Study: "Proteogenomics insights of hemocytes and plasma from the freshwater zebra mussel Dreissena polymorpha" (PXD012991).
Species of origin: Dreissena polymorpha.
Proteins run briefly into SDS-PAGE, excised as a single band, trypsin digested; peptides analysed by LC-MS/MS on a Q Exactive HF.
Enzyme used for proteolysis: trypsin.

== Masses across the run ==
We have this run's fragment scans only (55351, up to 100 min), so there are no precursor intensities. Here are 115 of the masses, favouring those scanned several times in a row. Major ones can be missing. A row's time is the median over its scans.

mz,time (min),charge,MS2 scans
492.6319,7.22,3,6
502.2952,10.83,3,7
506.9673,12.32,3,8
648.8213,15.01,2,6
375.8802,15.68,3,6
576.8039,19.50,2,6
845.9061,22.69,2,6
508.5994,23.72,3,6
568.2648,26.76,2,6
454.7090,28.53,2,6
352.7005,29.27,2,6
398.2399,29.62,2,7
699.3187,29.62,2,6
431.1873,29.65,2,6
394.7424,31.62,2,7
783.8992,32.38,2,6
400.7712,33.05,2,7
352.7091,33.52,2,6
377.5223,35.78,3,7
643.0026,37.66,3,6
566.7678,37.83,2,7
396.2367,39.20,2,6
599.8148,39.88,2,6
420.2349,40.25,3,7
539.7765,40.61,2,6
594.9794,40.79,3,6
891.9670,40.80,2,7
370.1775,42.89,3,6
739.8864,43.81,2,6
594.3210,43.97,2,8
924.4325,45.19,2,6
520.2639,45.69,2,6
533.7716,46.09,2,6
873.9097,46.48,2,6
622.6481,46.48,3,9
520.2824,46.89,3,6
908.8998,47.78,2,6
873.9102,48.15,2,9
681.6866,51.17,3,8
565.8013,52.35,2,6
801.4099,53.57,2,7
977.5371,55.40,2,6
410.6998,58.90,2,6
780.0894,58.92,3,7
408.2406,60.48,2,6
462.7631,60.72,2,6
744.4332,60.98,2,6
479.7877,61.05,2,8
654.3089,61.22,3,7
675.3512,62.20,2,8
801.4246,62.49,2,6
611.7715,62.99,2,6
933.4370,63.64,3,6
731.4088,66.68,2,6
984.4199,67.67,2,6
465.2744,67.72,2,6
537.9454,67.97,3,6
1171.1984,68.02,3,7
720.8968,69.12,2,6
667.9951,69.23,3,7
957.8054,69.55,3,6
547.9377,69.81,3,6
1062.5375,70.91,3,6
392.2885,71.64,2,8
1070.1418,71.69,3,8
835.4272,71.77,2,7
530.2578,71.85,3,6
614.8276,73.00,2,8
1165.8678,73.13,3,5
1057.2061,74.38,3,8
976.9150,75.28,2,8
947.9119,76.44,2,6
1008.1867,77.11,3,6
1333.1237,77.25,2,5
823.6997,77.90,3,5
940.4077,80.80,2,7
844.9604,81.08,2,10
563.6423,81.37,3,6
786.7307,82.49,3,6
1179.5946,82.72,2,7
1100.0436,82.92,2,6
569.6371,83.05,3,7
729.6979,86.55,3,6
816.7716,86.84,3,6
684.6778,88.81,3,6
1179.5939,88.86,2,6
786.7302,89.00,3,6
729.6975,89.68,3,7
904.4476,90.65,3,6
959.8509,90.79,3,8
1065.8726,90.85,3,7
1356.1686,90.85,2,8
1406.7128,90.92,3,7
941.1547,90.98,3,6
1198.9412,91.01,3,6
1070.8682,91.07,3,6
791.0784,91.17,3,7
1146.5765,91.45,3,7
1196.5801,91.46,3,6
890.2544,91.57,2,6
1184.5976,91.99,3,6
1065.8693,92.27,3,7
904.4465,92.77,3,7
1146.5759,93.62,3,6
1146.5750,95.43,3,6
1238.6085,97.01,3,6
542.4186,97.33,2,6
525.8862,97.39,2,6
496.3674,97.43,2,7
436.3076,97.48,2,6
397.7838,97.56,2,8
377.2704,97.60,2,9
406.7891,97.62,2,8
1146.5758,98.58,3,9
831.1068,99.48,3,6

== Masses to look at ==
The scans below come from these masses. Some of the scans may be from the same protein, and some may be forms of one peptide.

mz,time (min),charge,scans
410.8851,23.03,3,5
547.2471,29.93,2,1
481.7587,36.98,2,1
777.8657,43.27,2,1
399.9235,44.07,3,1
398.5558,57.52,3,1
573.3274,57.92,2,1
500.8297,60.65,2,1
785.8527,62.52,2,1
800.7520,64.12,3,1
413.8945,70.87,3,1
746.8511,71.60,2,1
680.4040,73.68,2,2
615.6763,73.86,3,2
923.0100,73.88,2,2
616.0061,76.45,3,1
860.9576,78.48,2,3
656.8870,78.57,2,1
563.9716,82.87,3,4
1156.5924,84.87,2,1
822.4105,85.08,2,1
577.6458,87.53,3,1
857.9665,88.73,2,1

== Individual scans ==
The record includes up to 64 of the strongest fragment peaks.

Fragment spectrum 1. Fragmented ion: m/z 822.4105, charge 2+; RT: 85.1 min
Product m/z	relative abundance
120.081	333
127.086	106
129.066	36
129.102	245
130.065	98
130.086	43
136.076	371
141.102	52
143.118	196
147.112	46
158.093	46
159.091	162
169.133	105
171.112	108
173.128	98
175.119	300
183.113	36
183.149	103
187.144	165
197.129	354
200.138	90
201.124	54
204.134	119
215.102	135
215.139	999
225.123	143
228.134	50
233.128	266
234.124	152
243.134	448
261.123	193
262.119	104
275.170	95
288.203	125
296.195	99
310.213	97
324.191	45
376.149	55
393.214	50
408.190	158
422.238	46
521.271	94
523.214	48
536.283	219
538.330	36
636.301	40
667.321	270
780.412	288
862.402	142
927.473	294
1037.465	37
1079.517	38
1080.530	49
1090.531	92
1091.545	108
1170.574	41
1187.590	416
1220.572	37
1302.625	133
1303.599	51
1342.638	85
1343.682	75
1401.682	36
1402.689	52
Fragment matches: 147.11 is y1 | 204.13 is y2 | 275.17 is y3 | 422.24 is y4 | 536.28 is y5 | 667.32 is y6 | 780.41 is y7 | 927.47 is y8 | 1090.53 is y9 | 1187.59 is y10 | 1302.63 is y11 | 1401.68 is y12 | 243.13 is b2 | 129.10 is y1-18 | 130.09 is y1-17 | 1170.57 is y10-17 | 225.12 is b2-18 | 324.19 is b3-18 | 215.14 is a2 | 129.07 is int AG | 215.10 is int VD | 233.13 is int PY-28 | 234.12 is int NF-28 | 261.12 is int PY | 262.12 is int NF | 376.15 is int DPY | 408.19 is int PYF | 521.27 is int PYFL | 523.21 is int DPYF | 120.08 is Imm-F | 136.08 is Imm-Y | 1402.69 is y12+i
Potential peptides:
#1 ELVDPYFLMNFAGK | very strong

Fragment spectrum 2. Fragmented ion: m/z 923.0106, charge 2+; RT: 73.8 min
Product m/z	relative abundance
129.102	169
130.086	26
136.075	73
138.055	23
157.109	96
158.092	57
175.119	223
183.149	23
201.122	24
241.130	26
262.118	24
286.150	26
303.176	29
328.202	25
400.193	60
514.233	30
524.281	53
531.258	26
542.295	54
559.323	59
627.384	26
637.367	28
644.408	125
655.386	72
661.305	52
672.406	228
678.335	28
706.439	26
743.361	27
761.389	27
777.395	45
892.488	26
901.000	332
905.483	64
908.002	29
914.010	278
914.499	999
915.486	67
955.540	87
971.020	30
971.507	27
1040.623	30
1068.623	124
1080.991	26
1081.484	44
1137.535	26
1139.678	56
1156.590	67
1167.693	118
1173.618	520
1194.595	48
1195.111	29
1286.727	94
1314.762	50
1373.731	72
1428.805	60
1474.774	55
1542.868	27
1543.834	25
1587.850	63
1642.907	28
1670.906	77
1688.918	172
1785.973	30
Fragment matches: 175.12 is y1 | 303.18 is y2 | 678.34 is y5 | 777.40 is y6 | 1173.62 is y9 | 1373.73 is y11 | 1474.77 is y12 | 1688.92 is y14 | 559.32 is b5 | 672.41 is b6 | 955.54 is b8 | 1068.62 is b9 | 1167.69 is b10 | 1314.76 is b11 | 1428.81 is b12 | 1670.91 is b14 | 157.11 is y1-18 | 158.09 is y1-17 | 286.15 is y2-17 | 400.19 is y3-17 | 514.23 is y4-17 | 661.31 is y5-17 | 1156.59 is y9-17 | 241.13 is b2-17 | 542.30 is b5-17 | 644.41 is a6 | 1040.62 is a9 | 1642.91 is a14 | 914.01 is p-18^2 | 914.50 is p-17^2 | 201.12 is int SI | 262.12 is int FN
Potential peptides:
#1 RTITSIPWIVFNNQR | very strong

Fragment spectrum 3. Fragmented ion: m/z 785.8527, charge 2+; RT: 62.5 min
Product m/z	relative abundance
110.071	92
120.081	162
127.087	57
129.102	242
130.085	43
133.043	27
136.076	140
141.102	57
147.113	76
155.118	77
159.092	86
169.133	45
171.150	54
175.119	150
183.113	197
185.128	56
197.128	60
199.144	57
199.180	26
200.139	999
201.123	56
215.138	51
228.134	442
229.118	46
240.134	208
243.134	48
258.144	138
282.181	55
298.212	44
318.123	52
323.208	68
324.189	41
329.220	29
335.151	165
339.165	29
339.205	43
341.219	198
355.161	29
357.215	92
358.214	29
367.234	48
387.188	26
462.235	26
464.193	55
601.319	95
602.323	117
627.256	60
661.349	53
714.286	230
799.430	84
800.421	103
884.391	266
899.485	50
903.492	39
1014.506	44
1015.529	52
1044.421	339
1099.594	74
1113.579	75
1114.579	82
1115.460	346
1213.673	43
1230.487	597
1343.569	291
Fragment matches: 175.12 is y1 | 335.15 is y2 | 464.19 is y3 | 627.26 is y4 | 714.29 is y5 | 884.39 is y7 | 1044.42 is y8 | 1115.46 is y9 | 1230.49 is y10 | 1343.57 is y11 | 228.13 is b2 | 341.22 is b3 | 318.12 is y2-17 | 323.21 is b3-18 | 324.19 is b3-17 | 200.14 is a2 | 201.12 is int LD-28 | 229.12 is int LD | 240.13 is int VAS-18 | 258.14 is int VAS | 133.04 is Imm-C(cam) | 136.08 is Imm-Y
Potential peptides:
#1 NLLDAC(cam)VASYEC(cam)R | very strong

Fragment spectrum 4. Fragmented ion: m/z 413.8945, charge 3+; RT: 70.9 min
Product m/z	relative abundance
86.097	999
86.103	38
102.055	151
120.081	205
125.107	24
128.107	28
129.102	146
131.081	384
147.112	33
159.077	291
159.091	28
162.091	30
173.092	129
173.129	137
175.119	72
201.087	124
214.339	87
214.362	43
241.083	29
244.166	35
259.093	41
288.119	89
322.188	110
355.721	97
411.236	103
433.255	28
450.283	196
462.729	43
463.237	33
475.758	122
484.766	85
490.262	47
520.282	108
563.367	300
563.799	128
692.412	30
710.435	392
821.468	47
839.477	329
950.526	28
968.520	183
Fragment matches: 322.19 is y2 | 450.28 is y3 | 563.37 is y4 | 710.44 is y5 | 355.72 is y5^2 | 839.48 is y6 | 968.52 is y7 | 484.77 is y7^2 | 520.28 is y8^2 | 563.80 is y9^2 | 433.26 is y3-17 | 821.47 is y6-18 | 411.24 is y6-18^2 | 475.76 is y7-18^2 | 173.13 is a2 | 244.17 is a3 | 131.08 is int SA-28 | 159.08 is int SA | 173.09 is int AE-28 | 201.09 is int AE | 241.08 is int EE-18 | 259.09 is int EE | 288.12 is int SAE | 86.10 is Imm-L/I | 102.06 is Imm-E | 120.08 is Imm-F
Potential peptides:
#1 LSAEEFLKRF | very strong

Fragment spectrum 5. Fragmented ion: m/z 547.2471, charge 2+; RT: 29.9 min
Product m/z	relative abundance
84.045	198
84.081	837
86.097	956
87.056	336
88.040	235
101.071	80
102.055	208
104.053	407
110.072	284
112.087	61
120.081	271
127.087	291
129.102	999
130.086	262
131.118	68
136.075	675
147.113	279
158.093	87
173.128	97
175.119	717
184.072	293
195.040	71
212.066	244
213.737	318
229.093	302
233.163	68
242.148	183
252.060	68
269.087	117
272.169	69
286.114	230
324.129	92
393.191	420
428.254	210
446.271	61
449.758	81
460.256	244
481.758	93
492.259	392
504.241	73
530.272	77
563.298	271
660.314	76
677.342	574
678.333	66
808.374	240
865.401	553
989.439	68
Fragment matches: 175.12 is y1 | 393.19 is y3 | 492.26 is y4 | 563.30 is y5 | 677.34 is y6 | 808.37 is y7 | 865.40 is y8 | 229.09 is b2 | 286.11 is b3 | 158.09 is y1-17 | 660.31 is y6-17 | 212.07 is b2-17 | 269.09 is b3-17 | 87.06 is a1 | 104.05 is Imm-M | 112.09 is Imm-R-17
Potential peptides:
#1 NNGMNAVSMR | very strong

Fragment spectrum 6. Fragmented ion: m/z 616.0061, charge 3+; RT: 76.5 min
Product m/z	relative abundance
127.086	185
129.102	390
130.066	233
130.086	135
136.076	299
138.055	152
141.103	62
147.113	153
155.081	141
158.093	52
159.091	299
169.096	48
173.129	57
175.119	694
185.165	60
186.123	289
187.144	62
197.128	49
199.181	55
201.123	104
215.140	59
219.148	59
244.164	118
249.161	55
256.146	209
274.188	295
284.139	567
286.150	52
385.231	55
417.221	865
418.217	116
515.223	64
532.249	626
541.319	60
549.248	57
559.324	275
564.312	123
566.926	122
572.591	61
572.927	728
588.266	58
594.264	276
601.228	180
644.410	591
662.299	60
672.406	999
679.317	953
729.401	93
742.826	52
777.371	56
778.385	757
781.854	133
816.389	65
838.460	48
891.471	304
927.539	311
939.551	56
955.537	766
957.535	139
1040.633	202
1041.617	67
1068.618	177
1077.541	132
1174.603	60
Relative to scan 2, this peptide measures about 0.99 Da heavier. The peaks in common include scan 2's b5, b6, b8, b9 and y1. Shifted by that mass: that scan's y5 to 679.32, y6 to 778.39, y9 to 1174.60.
Fragment matches: 175.12 is y1 | 417.22 is y3 | 532.25 is y4 | 679.32 is y5 | 778.39 is y6 | 891.47 is y7 | 1077.54 is y8 | 1174.60 is y9 | 186.12 is b3^2 | 559.32 is b5 | 672.41 is b6 | 385.23 is b7^2 | 955.54 is b8 | 1068.62 is b9 | 158.09 is y1-17 | 286.15 is y2-17 | 515.22 is y4-17 | 644.41 is a6 | 927.54 is a8 | 1040.63 is a9 | 173.13 is int SI-28 | 187.14 is int TI-28 | 197.13 is int TI-18 | 201.12 is int SI | 215.14 is int TI | 256.15 is int PW-28 | 284.14 is int PW | 159.09 is Imm-W
Potential peptides:
#1 RTITSIPWIVFN(deam)NQR | strong

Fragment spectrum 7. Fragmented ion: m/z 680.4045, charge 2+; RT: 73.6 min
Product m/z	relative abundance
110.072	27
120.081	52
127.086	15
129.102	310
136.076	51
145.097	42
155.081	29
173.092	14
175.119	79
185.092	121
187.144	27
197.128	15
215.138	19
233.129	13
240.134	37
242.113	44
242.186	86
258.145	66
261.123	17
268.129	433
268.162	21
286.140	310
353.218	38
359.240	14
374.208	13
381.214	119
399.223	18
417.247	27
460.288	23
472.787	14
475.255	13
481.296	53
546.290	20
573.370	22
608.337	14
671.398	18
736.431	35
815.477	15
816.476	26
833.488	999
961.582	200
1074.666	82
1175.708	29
Fragment matches: 175.12 is y1 | 359.24 is y3 | 460.29 is y4 | 573.37 is y5 | 736.43 is y6 | 833.49 is y7 | 417.25 is y7^2 | 961.58 is y8 | 481.30 is y8^2 | 1074.67 is y9 | 1175.71 is y10 | 185.09 is b2 | 286.14 is b3 | 399.22 is b4 | 815.48 is y7-18 | 268.13 is b3-18 | 381.21 is b4-18 | 258.15 is a3 | 671.40 is p-18^2 | 145.10 is int AT-28 | 155.08 is int AT-18 | 173.09 is int AT | 187.14 is int TL-28 | 197.13 is int TL-18 | 215.14 is int TL | 233.13 is int PY-28 | 242.19 is int LK | 261.12 is int PY | 374.21 is int PYL | 475.26 is int PYLT | 546.29 is int PYLTA | 136.08 is Imm-Y
Potential peptides:
#1 (ac)-AATLKPYLTAIR | very strong

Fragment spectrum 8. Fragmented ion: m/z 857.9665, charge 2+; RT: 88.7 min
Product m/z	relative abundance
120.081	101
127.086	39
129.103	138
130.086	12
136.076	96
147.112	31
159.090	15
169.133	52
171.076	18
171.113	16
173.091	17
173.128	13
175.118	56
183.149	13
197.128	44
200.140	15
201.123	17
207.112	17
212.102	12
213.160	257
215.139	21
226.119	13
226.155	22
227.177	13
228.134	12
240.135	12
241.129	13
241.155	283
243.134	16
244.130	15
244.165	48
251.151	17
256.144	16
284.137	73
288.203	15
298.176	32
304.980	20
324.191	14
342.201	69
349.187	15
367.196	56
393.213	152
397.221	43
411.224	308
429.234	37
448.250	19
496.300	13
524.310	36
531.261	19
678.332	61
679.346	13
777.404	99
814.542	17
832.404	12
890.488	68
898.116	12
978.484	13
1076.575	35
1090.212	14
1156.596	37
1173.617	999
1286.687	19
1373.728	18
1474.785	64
Relative to scan 2, this peptide measures about 130.09 Da lighter. Shared peaks include that scan's y1, y5, y6, y9, y11 and y12. Moved by the same mass: scan 2's b5 to 429.23 (b4 here).
Fragment matches: 175.12 is y1 | 531.26 is y4 | 678.33 is y5 | 777.40 is y6 | 890.49 is y7 | 1076.58 is y8 | 1173.62 is y9 | 1286.69 is y10 | 1373.73 is y11 | 1474.79 is y12 | 241.16 is b2 | 342.20 is b3 | 429.23 is b4 | 1156.60 is y9-17 | 324.19 is b3-18 | 411.22 is b4-18 | 524.31 is b5-18 | 213.16 is a2 | 173.13 is int SI-28 | 197.13 is int IT-18 | 201.12 is int SI | 215.14 is int IT | 256.14 is int PW-28 | 284.14 is int PW | 298.18 is int SIP | 397.22 is int IPW | 120.08 is Imm-F | 159.09 is Imm-W
Potential peptides:
#1 (+26)-TITSIPWIVFNNQR | strong

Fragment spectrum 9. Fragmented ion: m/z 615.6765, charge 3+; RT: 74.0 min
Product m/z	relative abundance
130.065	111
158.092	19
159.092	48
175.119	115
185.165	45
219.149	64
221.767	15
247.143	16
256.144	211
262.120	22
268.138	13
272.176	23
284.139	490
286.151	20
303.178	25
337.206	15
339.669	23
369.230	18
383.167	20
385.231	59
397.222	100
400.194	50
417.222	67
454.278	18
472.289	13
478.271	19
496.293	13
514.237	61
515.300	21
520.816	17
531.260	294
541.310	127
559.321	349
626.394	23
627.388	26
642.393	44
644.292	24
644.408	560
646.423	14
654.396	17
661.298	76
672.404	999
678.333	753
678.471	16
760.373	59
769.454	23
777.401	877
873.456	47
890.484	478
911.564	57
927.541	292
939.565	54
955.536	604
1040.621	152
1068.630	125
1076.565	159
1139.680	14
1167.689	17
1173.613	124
The same neutral mass as scan 2, at another charge and at about the same time. Recurring here: scan 2's b8, b9, b10, y1, y2, y5, y6 and y9.
Fragment matches: 175.12 is y1 | 303.18 is y2 | 417.22 is y3 | 531.26 is y4 | 678.33 is y5 | 339.67 is y5^2 | 777.40 is y6 | 890.48 is y7 | 1076.57 is y8 | 1173.61 is y9 | 472.29 is b4 | 559.32 is b5 | 672.40 is b6 | 769.45 is b7 | 385.23 is b7^2 | 955.54 is b8 | 478.27 is b8^2 | 1068.63 is b9 | 1167.69 is b10 | 158.09 is y1-17 | 286.15 is y2-17 | 400.19 is y3-17 | 514.24 is y4-17 | 661.30 is y5-17 | 760.37 is y6-17 | 873.46 is y7-17 | 454.28 is b4-18 | 541.31 is b5-18 | 654.40 is b6-18 | 644.41 is a6 | 927.54 is a8 | 1040.62 is a9 | 219.15 is int VF-28 | 247.14 is int VF | 256.14 is int PW-28 | 262.12 is int FN | 284.14 is int PW | 397.22 is int IPW | 496.29 is int PWIV | 159.09 is Imm-W
Potential peptides:
#1 RTITSIPWIVFNNQR | very strong

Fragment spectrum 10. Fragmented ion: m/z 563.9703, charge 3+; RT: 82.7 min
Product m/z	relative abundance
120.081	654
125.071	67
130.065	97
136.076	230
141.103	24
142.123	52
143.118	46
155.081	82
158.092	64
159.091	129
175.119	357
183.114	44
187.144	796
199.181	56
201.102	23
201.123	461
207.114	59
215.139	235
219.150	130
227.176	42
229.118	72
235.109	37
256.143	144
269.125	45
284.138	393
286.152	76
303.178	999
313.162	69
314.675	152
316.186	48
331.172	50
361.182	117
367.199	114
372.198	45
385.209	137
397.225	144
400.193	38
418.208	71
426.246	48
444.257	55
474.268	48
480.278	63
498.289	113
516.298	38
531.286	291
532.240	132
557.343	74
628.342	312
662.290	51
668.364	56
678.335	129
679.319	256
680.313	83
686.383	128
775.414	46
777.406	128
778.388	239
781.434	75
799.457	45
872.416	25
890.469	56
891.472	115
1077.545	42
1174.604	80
Relative to scan 6, the neutral mass is about 156.11 Da lighter. Recurring here: that scan's y1, y4, y5, y6, y7, y8 and y9. Shifted by that mass: scan 6's b6 to 516.30 (b5 here).
Fragment matches: 175.12 is y1 | 303.18 is y2 | 418.21 is y3 | 532.24 is y4 | 679.32 is y5 | 778.39 is y6 | 891.47 is y7 | 1077.55 is y8 | 1174.60 is y9 | 215.14 is b2 | 316.19 is b3 | 516.30 is b5 | 158.09 is y1-17 | 286.15 is y2-17 | 400.19 is y3-18 | 662.29 is y5-17 | 385.21 is b4-18 | 498.29 is b5-18 | 781.43 is b7-18 | 187.14 is a2 | 183.11 is int SI-18 | 201.12 is int SI | 256.14 is int PW-28 | 284.14 is int PW | 397.23 is int IPW | 474.27 is int IVFN | 120.08 is Imm-F | 159.09 is Imm-W
Potential peptides:
#1 TITSIPWIVFNN(deam)QR | very strong

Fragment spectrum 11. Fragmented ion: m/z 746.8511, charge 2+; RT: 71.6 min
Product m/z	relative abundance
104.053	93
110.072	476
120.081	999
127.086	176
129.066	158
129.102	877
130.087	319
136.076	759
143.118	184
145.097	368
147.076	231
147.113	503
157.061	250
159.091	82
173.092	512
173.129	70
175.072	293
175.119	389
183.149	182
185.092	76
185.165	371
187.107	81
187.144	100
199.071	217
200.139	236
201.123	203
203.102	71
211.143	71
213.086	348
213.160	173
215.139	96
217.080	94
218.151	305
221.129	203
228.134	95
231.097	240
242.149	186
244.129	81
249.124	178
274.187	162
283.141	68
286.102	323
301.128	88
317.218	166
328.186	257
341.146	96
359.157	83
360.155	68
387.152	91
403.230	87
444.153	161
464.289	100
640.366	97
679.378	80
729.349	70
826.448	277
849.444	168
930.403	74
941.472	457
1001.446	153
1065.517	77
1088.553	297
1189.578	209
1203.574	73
Fragment matches: 147.11 is y1 | 218.15 is y2 | 317.22 is y3 | 464.29 is y4 | 679.38 is y6 | 826.45 is y7 | 941.47 is y8 | 1088.55 is y9 | 175.07 is b2 | 129.10 is y1-18 | 130.09 is y1-17 | 200.14 is y2-18 | 201.12 is y2-17 | 157.06 is b2-18 | 286.10 is b3-18 | 387.15 is b4-18 | 147.08 is a2 | 120.08 is Imm-F
Potential peptides:
#1 SSETFDFNTFVAK | very strong

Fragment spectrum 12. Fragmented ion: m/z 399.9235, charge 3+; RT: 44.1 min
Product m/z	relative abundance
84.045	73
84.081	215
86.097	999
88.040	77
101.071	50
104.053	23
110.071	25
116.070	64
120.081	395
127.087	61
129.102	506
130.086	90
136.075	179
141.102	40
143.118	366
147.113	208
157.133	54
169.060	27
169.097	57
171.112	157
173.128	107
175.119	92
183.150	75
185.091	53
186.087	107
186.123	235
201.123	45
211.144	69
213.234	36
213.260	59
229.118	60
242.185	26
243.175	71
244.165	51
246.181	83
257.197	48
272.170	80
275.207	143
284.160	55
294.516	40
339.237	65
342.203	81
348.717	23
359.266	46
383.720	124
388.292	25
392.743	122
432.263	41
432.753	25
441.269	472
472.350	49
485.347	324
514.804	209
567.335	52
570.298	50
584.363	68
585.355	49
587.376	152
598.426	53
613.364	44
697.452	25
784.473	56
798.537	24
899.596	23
Fragment matches: 147.11 is y1 | 275.21 is y2 | 388.29 is y3 | 485.35 is y4 | 243.18 is y4^2 | 598.43 is y5 | 798.54 is y7 | 899.60 is y8 | 171.11 is b2 | 129.10 is y1-18 | 130.09 is y1-17 | 257.20 is y2-18 | 143.12 is a2 | 339.24 is int PLK | 84.05 is Imm-Q-17 | 84.08 is Imm-K-17 | 86.10 is Imm-L/I | 101.07 is Imm-Q
Potential peptides:
#1 LGQTSLLPLKK | very strong

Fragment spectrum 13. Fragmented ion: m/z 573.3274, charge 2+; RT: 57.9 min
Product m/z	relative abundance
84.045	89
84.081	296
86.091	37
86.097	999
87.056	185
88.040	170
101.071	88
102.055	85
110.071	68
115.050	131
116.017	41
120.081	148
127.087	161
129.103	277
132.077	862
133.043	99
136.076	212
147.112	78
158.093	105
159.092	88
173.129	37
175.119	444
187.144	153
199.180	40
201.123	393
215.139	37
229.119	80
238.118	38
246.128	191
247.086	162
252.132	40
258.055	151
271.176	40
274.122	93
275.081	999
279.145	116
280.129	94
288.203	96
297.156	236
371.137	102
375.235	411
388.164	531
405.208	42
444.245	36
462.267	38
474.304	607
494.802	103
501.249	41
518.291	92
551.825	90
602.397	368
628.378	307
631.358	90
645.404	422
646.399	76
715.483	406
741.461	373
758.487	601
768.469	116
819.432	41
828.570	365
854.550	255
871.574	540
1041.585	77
Fragment matches: 175.12 is y1 | 288.20 is y2 | 375.24 is y3 | 474.30 is y4 | 645.40 is y5 | 758.49 is y6 | 871.57 is y7 | 275.08 is b2 | 388.16 is b3 | 501.25 is b4 | 158.09 is y1-17 | 271.18 is y2-17 | 628.38 is y5-17 | 741.46 is y6-17 | 854.55 is y7-17 | 258.06 is b2-17 | 371.14 is b3-17 | 87.06 is a1 | 247.09 is a2 | 173.13 is int SI-28 | 201.12 is int SI | 246.13 is int C(cam)L-28 | 274.12 is int C(cam)L | 86.10 is Imm-L/I | 133.04 is Imm-C(cam)
Potential peptides:
#1 NC(cam)LLK(carb)VSIR | strong

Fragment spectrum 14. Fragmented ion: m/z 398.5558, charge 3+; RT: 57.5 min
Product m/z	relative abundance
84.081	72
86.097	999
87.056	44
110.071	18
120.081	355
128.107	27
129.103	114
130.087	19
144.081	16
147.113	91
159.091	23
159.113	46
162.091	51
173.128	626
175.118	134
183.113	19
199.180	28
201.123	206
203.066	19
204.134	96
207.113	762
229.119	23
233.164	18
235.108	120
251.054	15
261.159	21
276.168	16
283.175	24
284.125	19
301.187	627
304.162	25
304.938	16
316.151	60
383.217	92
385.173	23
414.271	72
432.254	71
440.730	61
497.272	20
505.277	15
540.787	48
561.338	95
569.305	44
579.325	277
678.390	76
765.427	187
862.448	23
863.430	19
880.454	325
Fragment matches: 175.12 is y1 | 304.16 is y2 | 432.25 is y3 | 579.33 is y4 | 678.39 is y5 | 765.43 is y6 | 383.22 is y6^2 | 880.45 is y7 | 440.73 is y7^2 | 497.27 is y8^2 | 540.79 is y9^2 | 201.12 is b2 | 862.45 is y7-18 | 863.43 is y7-17 | 183.11 is b2-18 | 173.13 is a2 | 203.07 is int DS | 229.12 is int LD | 276.17 is int FK | 316.15 is int SLD | 84.08 is Imm-K-17 | 86.10 is Imm-L/I | 120.08 is Imm-F
Potential peptides:
#1 ISLDSVFKER | very strong

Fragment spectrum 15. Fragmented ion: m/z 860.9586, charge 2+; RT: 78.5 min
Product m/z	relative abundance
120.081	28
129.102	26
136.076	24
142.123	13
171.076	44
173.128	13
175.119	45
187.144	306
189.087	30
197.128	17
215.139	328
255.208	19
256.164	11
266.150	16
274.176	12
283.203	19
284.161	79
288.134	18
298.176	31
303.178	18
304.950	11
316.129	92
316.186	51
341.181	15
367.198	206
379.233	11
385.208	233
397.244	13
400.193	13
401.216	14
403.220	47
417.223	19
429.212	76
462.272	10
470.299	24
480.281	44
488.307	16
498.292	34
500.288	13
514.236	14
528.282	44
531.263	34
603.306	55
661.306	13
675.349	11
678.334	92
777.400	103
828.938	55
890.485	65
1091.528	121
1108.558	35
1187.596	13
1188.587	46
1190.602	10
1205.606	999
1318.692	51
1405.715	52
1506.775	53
Relative to scan 8, this peptide measures about 5.98 Da heavier. Shared peaks include scan 8's y1, y4, y5, y6 and y7.
Fragment matches: 175.12 is y1 | 303.18 is y2 | 417.22 is y3 | 531.26 is y4 | 678.33 is y5 | 777.40 is y6 | 890.49 is y7 | 1108.56 is y8 | 1205.61 is y9 | 603.31 is y9^2 | 1318.69 is y10 | 1405.72 is y11 | 1506.78 is y12 | 215.14 is b2 | 316.19 is b3 | 403.22 is b4 | 400.19 is y3-17 | 514.24 is y4-17 | 661.31 is y5-17 | 1091.53 is y8-17 | 1188.59 is y9-17 | 197.13 is b2-18 | 298.18 is b3-18 | 385.21 is b4-18 | 498.29 is b5-18 | 187.14 is a2 | 171.08 is int TS-18 | 189.09 is int TS | 288.13 is int PW(diox)-28 | 316.13 is int PW(diox) | 429.21 is int IPW(diox) | 528.28 is int PW(diox)IV | 675.35 is int PW(diox)IVF | 120.08 is Imm-F
Potential peptides:
#1 TITSIPW(diox)IVFNNQR | strong

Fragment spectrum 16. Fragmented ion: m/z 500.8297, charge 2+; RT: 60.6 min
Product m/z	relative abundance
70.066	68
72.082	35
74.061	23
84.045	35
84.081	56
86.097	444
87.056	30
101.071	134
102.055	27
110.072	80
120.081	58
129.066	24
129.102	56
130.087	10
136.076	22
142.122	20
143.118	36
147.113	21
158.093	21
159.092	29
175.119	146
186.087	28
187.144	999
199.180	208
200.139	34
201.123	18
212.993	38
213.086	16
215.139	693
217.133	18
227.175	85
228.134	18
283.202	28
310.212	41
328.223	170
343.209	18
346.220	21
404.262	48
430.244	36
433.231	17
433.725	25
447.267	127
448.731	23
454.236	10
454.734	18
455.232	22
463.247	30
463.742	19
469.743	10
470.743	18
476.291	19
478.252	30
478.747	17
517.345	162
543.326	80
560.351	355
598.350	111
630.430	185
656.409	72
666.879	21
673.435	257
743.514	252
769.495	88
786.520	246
Fragment matches: 147.11 is y1 | 560.35 is y5 | 673.44 is y6 | 786.52 is y7 | 215.14 is b2 | 328.22 is b3 | 129.10 is y1-18 | 130.09 is y1-17 | 543.33 is y5-17 | 656.41 is y6-17 | 769.50 is y7-17 | 310.21 is b3-18 | 74.06 is a1 | 187.14 is a2 | 199.18 is int IL-28 | 227.18 is int IL | 343.21 is int SRV | 72.08 is Imm-V | 84.08 is Imm-K-17 | 86.10 is Imm-L/I
Potential peptides:
#1 TILLASRVK | moderate

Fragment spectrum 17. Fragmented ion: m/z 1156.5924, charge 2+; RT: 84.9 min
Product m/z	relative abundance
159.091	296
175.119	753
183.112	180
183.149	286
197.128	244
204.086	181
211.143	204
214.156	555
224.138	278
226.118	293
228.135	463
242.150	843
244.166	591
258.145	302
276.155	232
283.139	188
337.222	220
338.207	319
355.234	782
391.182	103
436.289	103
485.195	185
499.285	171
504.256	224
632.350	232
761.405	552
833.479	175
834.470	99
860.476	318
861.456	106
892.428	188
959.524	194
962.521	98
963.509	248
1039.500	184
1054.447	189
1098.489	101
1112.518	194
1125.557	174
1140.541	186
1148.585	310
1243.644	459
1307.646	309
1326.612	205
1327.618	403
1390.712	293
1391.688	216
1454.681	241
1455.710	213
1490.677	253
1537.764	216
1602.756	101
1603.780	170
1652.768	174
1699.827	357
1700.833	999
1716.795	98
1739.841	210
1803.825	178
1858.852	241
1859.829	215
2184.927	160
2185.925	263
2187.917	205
Fragment matches: 276.16 is y2 | 391.18 is y3 | 761.41 is y7 | 892.43 is y8 | 1039.50 is y9 | 1140.54 is y10 | 1326.61 is y12 | 1602.76 is y14 | 1699.83 is y15 | 242.15 is b2 | 355.23 is b3 | 258.15 is y2-18 | 224.14 is b2-18 | 337.22 is b3-18 | 338.21 is b3-17 | 436.29 is b4-18 | 214.16 is a2 | 1327.62 is y12+i | 1700.83 is y15+i
Potential peptides:
#1 QLIVGTPLYGETFMSAVIDEK isolated at M+1 | strong

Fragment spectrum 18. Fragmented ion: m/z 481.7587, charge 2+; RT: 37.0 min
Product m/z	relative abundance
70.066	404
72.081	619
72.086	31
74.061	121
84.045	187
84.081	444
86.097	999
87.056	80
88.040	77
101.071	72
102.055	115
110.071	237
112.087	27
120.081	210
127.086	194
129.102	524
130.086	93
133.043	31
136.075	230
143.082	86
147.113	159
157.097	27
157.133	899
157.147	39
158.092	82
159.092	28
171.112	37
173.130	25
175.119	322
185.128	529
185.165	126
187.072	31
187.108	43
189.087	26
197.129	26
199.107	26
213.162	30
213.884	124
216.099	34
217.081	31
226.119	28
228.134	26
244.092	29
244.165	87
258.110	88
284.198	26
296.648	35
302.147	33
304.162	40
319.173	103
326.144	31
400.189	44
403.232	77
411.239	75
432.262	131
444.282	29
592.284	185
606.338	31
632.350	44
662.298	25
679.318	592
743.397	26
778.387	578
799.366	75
Fragment matches: 175.12 is y1 | 319.17 is y3 | 432.26 is y4 | 592.28 is y5 | 296.65 is y5^2 | 679.32 is y6 | 778.39 is y7 | 185.13 is b2 | 284.20 is b3 | 158.09 is y1-17 | 302.15 is y3-17 | 662.30 is y6-17 | 157.13 is a2 | 185.17 is int IV-28 | 187.11 is int VS | 213.16 is int IV | 72.08 is Imm-V | 86.10 is Imm-L/I | 112.09 is Imm-R-17 | 133.04 is Imm-C(cam)
Potential peptides:
#1 AIVSC(cam)LSGR | very strong

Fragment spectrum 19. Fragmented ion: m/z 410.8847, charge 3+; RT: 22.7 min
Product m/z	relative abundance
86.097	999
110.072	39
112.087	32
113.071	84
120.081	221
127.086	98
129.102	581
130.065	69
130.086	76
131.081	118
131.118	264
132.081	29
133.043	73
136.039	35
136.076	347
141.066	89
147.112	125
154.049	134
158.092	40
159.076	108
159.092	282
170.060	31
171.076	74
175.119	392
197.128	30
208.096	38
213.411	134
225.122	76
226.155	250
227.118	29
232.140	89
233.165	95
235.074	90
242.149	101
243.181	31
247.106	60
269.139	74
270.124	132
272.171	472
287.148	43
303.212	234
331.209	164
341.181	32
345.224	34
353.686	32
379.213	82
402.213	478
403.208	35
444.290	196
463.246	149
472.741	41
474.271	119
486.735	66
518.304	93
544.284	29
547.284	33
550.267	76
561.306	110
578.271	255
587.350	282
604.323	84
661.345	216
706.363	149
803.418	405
Fragment matches: 175.12 is y1 | 303.21 is y2 | 463.25 is y3 | 578.27 is y4 | 706.36 is y5 | 353.69 is y5^2 | 803.42 is y6 | 402.21 is y6^2 | 242.15 is b2 | 158.09 is y1-17 | 486.74 is y7-17^2 | 225.12 is b2-17 | 341.18 is int PKD | 86.10 is Imm-L/I | 112.09 is Imm-R-17 | 133.04 is Imm-C(cam) | 159.09 is Imm-W
Potential peptides:
#1 LQWPKDC(cam)KR | very strong

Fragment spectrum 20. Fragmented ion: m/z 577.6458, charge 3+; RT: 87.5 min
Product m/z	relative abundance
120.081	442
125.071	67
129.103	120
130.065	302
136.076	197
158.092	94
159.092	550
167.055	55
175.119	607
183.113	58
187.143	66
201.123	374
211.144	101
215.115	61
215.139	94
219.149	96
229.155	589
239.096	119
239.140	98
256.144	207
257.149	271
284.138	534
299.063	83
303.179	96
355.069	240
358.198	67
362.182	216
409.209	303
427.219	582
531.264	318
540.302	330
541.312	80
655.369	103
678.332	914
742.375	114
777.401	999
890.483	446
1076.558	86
Compared with scan 15, this peptide measures about 10.01 Da heavier. The peaks in common include that scan's y1, y2, y4, y5, y6 and y7.
Fragment matches: 175.12 is y1 | 303.18 is y2 | 531.26 is y4 | 678.33 is y5 | 777.40 is y6 | 890.48 is y7 | 1076.56 is y8 | 257.15 is b2 | 358.20 is b3 | 655.37 is b6 | 158.09 is y1-17 | 239.14 is b2-18 | 427.22 is b4-18 | 540.30 is b5-18 | 229.16 is a2 | 183.11 is int SI-18 | 187.14 is int IT-28 | 201.12 is int SI | 211.14 is int IP | 215.14 is int IT | 256.14 is int PW-28 | 284.14 is int PW | 120.08 is Imm-F | 159.09 is Imm-W
Potential peptides:
#1 (ac)-TITSIPWIVFNNQR | strong

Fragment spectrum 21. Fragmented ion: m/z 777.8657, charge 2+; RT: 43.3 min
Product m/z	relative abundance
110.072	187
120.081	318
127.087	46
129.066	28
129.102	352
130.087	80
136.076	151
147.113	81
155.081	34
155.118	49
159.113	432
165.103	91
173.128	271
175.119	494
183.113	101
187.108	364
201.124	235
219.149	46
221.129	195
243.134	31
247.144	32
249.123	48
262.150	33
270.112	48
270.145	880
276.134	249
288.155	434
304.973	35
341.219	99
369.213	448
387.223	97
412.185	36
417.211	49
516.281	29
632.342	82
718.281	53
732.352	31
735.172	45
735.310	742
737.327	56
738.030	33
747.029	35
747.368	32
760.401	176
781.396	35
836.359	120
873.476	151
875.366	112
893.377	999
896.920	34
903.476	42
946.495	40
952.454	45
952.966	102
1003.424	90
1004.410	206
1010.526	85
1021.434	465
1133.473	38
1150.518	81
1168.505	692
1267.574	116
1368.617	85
Fragment matches: no ion series assigned
Potential peptides: no peptide assigned

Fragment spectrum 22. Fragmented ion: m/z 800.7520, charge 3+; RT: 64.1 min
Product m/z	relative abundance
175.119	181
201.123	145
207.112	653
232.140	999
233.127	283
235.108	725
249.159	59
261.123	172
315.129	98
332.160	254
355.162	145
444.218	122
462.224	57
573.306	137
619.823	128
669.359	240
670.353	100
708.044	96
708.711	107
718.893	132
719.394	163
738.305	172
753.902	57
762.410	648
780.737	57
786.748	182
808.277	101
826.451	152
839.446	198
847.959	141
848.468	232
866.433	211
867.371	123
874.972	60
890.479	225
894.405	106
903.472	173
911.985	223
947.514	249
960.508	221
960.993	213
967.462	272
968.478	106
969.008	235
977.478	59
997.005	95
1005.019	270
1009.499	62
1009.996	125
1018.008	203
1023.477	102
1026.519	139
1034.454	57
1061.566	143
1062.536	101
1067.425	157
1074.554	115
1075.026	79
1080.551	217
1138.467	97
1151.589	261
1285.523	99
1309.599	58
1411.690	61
Fragment matches: 462.22 is y4 | 866.43 is y8 | 967.46 is y9 | 1080.55 is y10 | 1151.59 is y11 | 1411.69 is y13 | 1005.02 is b20^2 | 444.22 is y4-18 | 1062.54 is y10-18 | 960.51 is b19-18^2 | 960.99 is b19-17^2
Potential peptides:
#1 ETAVLASKTSPYALTGALYAEDK isolated at M+1 | moderate

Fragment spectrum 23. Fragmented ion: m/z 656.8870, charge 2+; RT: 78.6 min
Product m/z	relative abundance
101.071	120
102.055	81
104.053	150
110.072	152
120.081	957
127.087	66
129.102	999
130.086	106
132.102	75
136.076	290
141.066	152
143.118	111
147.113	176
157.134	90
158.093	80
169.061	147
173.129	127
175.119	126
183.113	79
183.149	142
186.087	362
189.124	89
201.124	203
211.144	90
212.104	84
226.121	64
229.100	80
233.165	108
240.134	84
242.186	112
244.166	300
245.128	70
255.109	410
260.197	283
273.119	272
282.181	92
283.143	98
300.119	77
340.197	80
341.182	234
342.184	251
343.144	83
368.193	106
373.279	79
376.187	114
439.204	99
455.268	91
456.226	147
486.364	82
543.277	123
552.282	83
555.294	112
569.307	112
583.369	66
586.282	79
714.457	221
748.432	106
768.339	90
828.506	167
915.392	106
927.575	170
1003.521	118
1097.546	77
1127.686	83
Fragment matches: 132.10 is y1 | 260.20 is y2 | 373.28 is y3 | 486.36 is y4 | 714.46 is y6 | 828.51 is y7 | 927.58 is y8 | 1127.69 is y10 | 186.09 is b2 | 273.12 is b3 | 242.19 is y2-18 | 169.06 is b2-17 | 255.11 is b3-18 | 368.19 is b4-18 | 158.09 is a2 | 245.13 is a3 | 342.18 is int PML | 343.14 is int NPM | 455.27 is int PMLL | 456.23 is int NPML | 104.05 is Imm-M
Potential peptides:
#1 ANSLVNPMLLKL | very strong

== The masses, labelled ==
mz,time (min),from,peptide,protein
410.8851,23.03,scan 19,LQWPKDC(cam)KR,Uncharacterized protein (A0A9D4MFQ2)
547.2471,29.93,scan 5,NNGMNAVSMR,Band 7 domain-containing protein (A0A9D4KNN3)
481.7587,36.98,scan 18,AIVSC(cam)LSGR,a variant or close relative of Multifunctional fusion protein (A0A9D3Y1P5)
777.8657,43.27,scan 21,unlabelled,-
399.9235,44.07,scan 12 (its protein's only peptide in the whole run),LGQTSLLPLKK,Dendritic cell-specific transmembrane protein-like domain-containing protein (A0A9D4BGB1) (rests on one peptide)
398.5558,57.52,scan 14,ISLDSVFKER,Band 7 domain-containing protein (A0A9D4KNN3)
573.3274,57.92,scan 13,NC(cam)LLK(carb)VSIR,Uncharacterized protein (A0A9D4MFQ2)
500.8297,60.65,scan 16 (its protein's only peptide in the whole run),TILLASRVK (uncertain),"Uncharacterized protein (A0A9D3Y7H8), if the peptide is right (rests on one peptide)"
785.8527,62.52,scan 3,NLLDAC(cam)VASYEC(cam)R,Multifunctional fusion protein (A0A9D3Y1P5)
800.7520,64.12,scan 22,ETAVLASKTSPYALTGALYAEDK isolated at M+1 (uncertain),"Multifunctional fusion protein (A0A9D3Y1P5), if the peptide is right"
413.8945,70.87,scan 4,LSAEEFLKRF,Actin-related protein 2/3 complex subunit 4 (A0A9D4GJS2)
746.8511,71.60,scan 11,SSETFDFNTFVAK,Multifunctional fusion protein (A0A9D3Y1P5)
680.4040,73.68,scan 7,(ac)-AATLKPYLTAIR,Actin-related protein 2/3 complex subunit 4 (A0A9D4GJS2)
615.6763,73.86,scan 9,RTITSIPWIVFNNQR,Uncharacterized protein (A0A9D4MFQ2)
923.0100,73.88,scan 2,RTITSIPWIVFNNQR,Uncharacterized protein (A0A9D4MFQ2)
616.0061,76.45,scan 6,RTITSIPWIVFN(deam)NQR,Uncharacterized protein (A0A9D4MFQ2)
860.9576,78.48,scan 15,TITSIPW(diox)IVFNNQR,Uncharacterized protein (A0A9D4MFQ2)
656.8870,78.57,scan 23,ANSLVNPMLLKL,DJ-1/PfpI domain-containing protein (A0A9D4GQQ4)
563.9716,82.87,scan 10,TITSIPWIVFNN(deam)QR,Uncharacterized protein (A0A9D4MFQ2)
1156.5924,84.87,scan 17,QLIVGTPLYGETFMSAVIDEK isolated at M+1,Multifunctional fusion protein (A0A9D3Y1P5)
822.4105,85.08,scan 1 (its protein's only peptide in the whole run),ELVDPYFLMNFAGK,Uncharacterized protein (A0A9D4IWQ1) (rests on one peptide)
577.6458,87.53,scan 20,(ac)-TITSIPWIVFNNQR,Uncharacterized protein (A0A9D4MFQ2)
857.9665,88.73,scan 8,(+26)-TITSIPWIVFNNQR,Uncharacterized protein (A0A9D4MFQ2)

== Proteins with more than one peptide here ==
- Scans 2, 6, 8, 9, 10, 13, 15, 19 and 20: 4 peptides of Uncharacterized protein (DPMN_037633, A0A9D4MFQ2). These scans cover residues 39-47, 56-64 and 77-91 of its 134 residues.
- Scans 3, 11, 17 and 18: 4 peptides of Multifunctional fusion protein (DPMN_190685, A0A9D3Y1P5) or of its close relatives. Scan 22 may belong here too.
- Scans 4 and 7: 2 peptides of Actin-related protein 2/3 complex subunit 4 (DPMN_120424, A0A9D4GJS2). These scans cover residues 2-13 and 159-168 of its 168 residues.
- Scans 5 and 14: 2 peptides of Band 7 domain-containing protein (DPMN_116482, A0A9D4KNN3). These scans cover residues 137-146 and 264-273 of its 373 residues.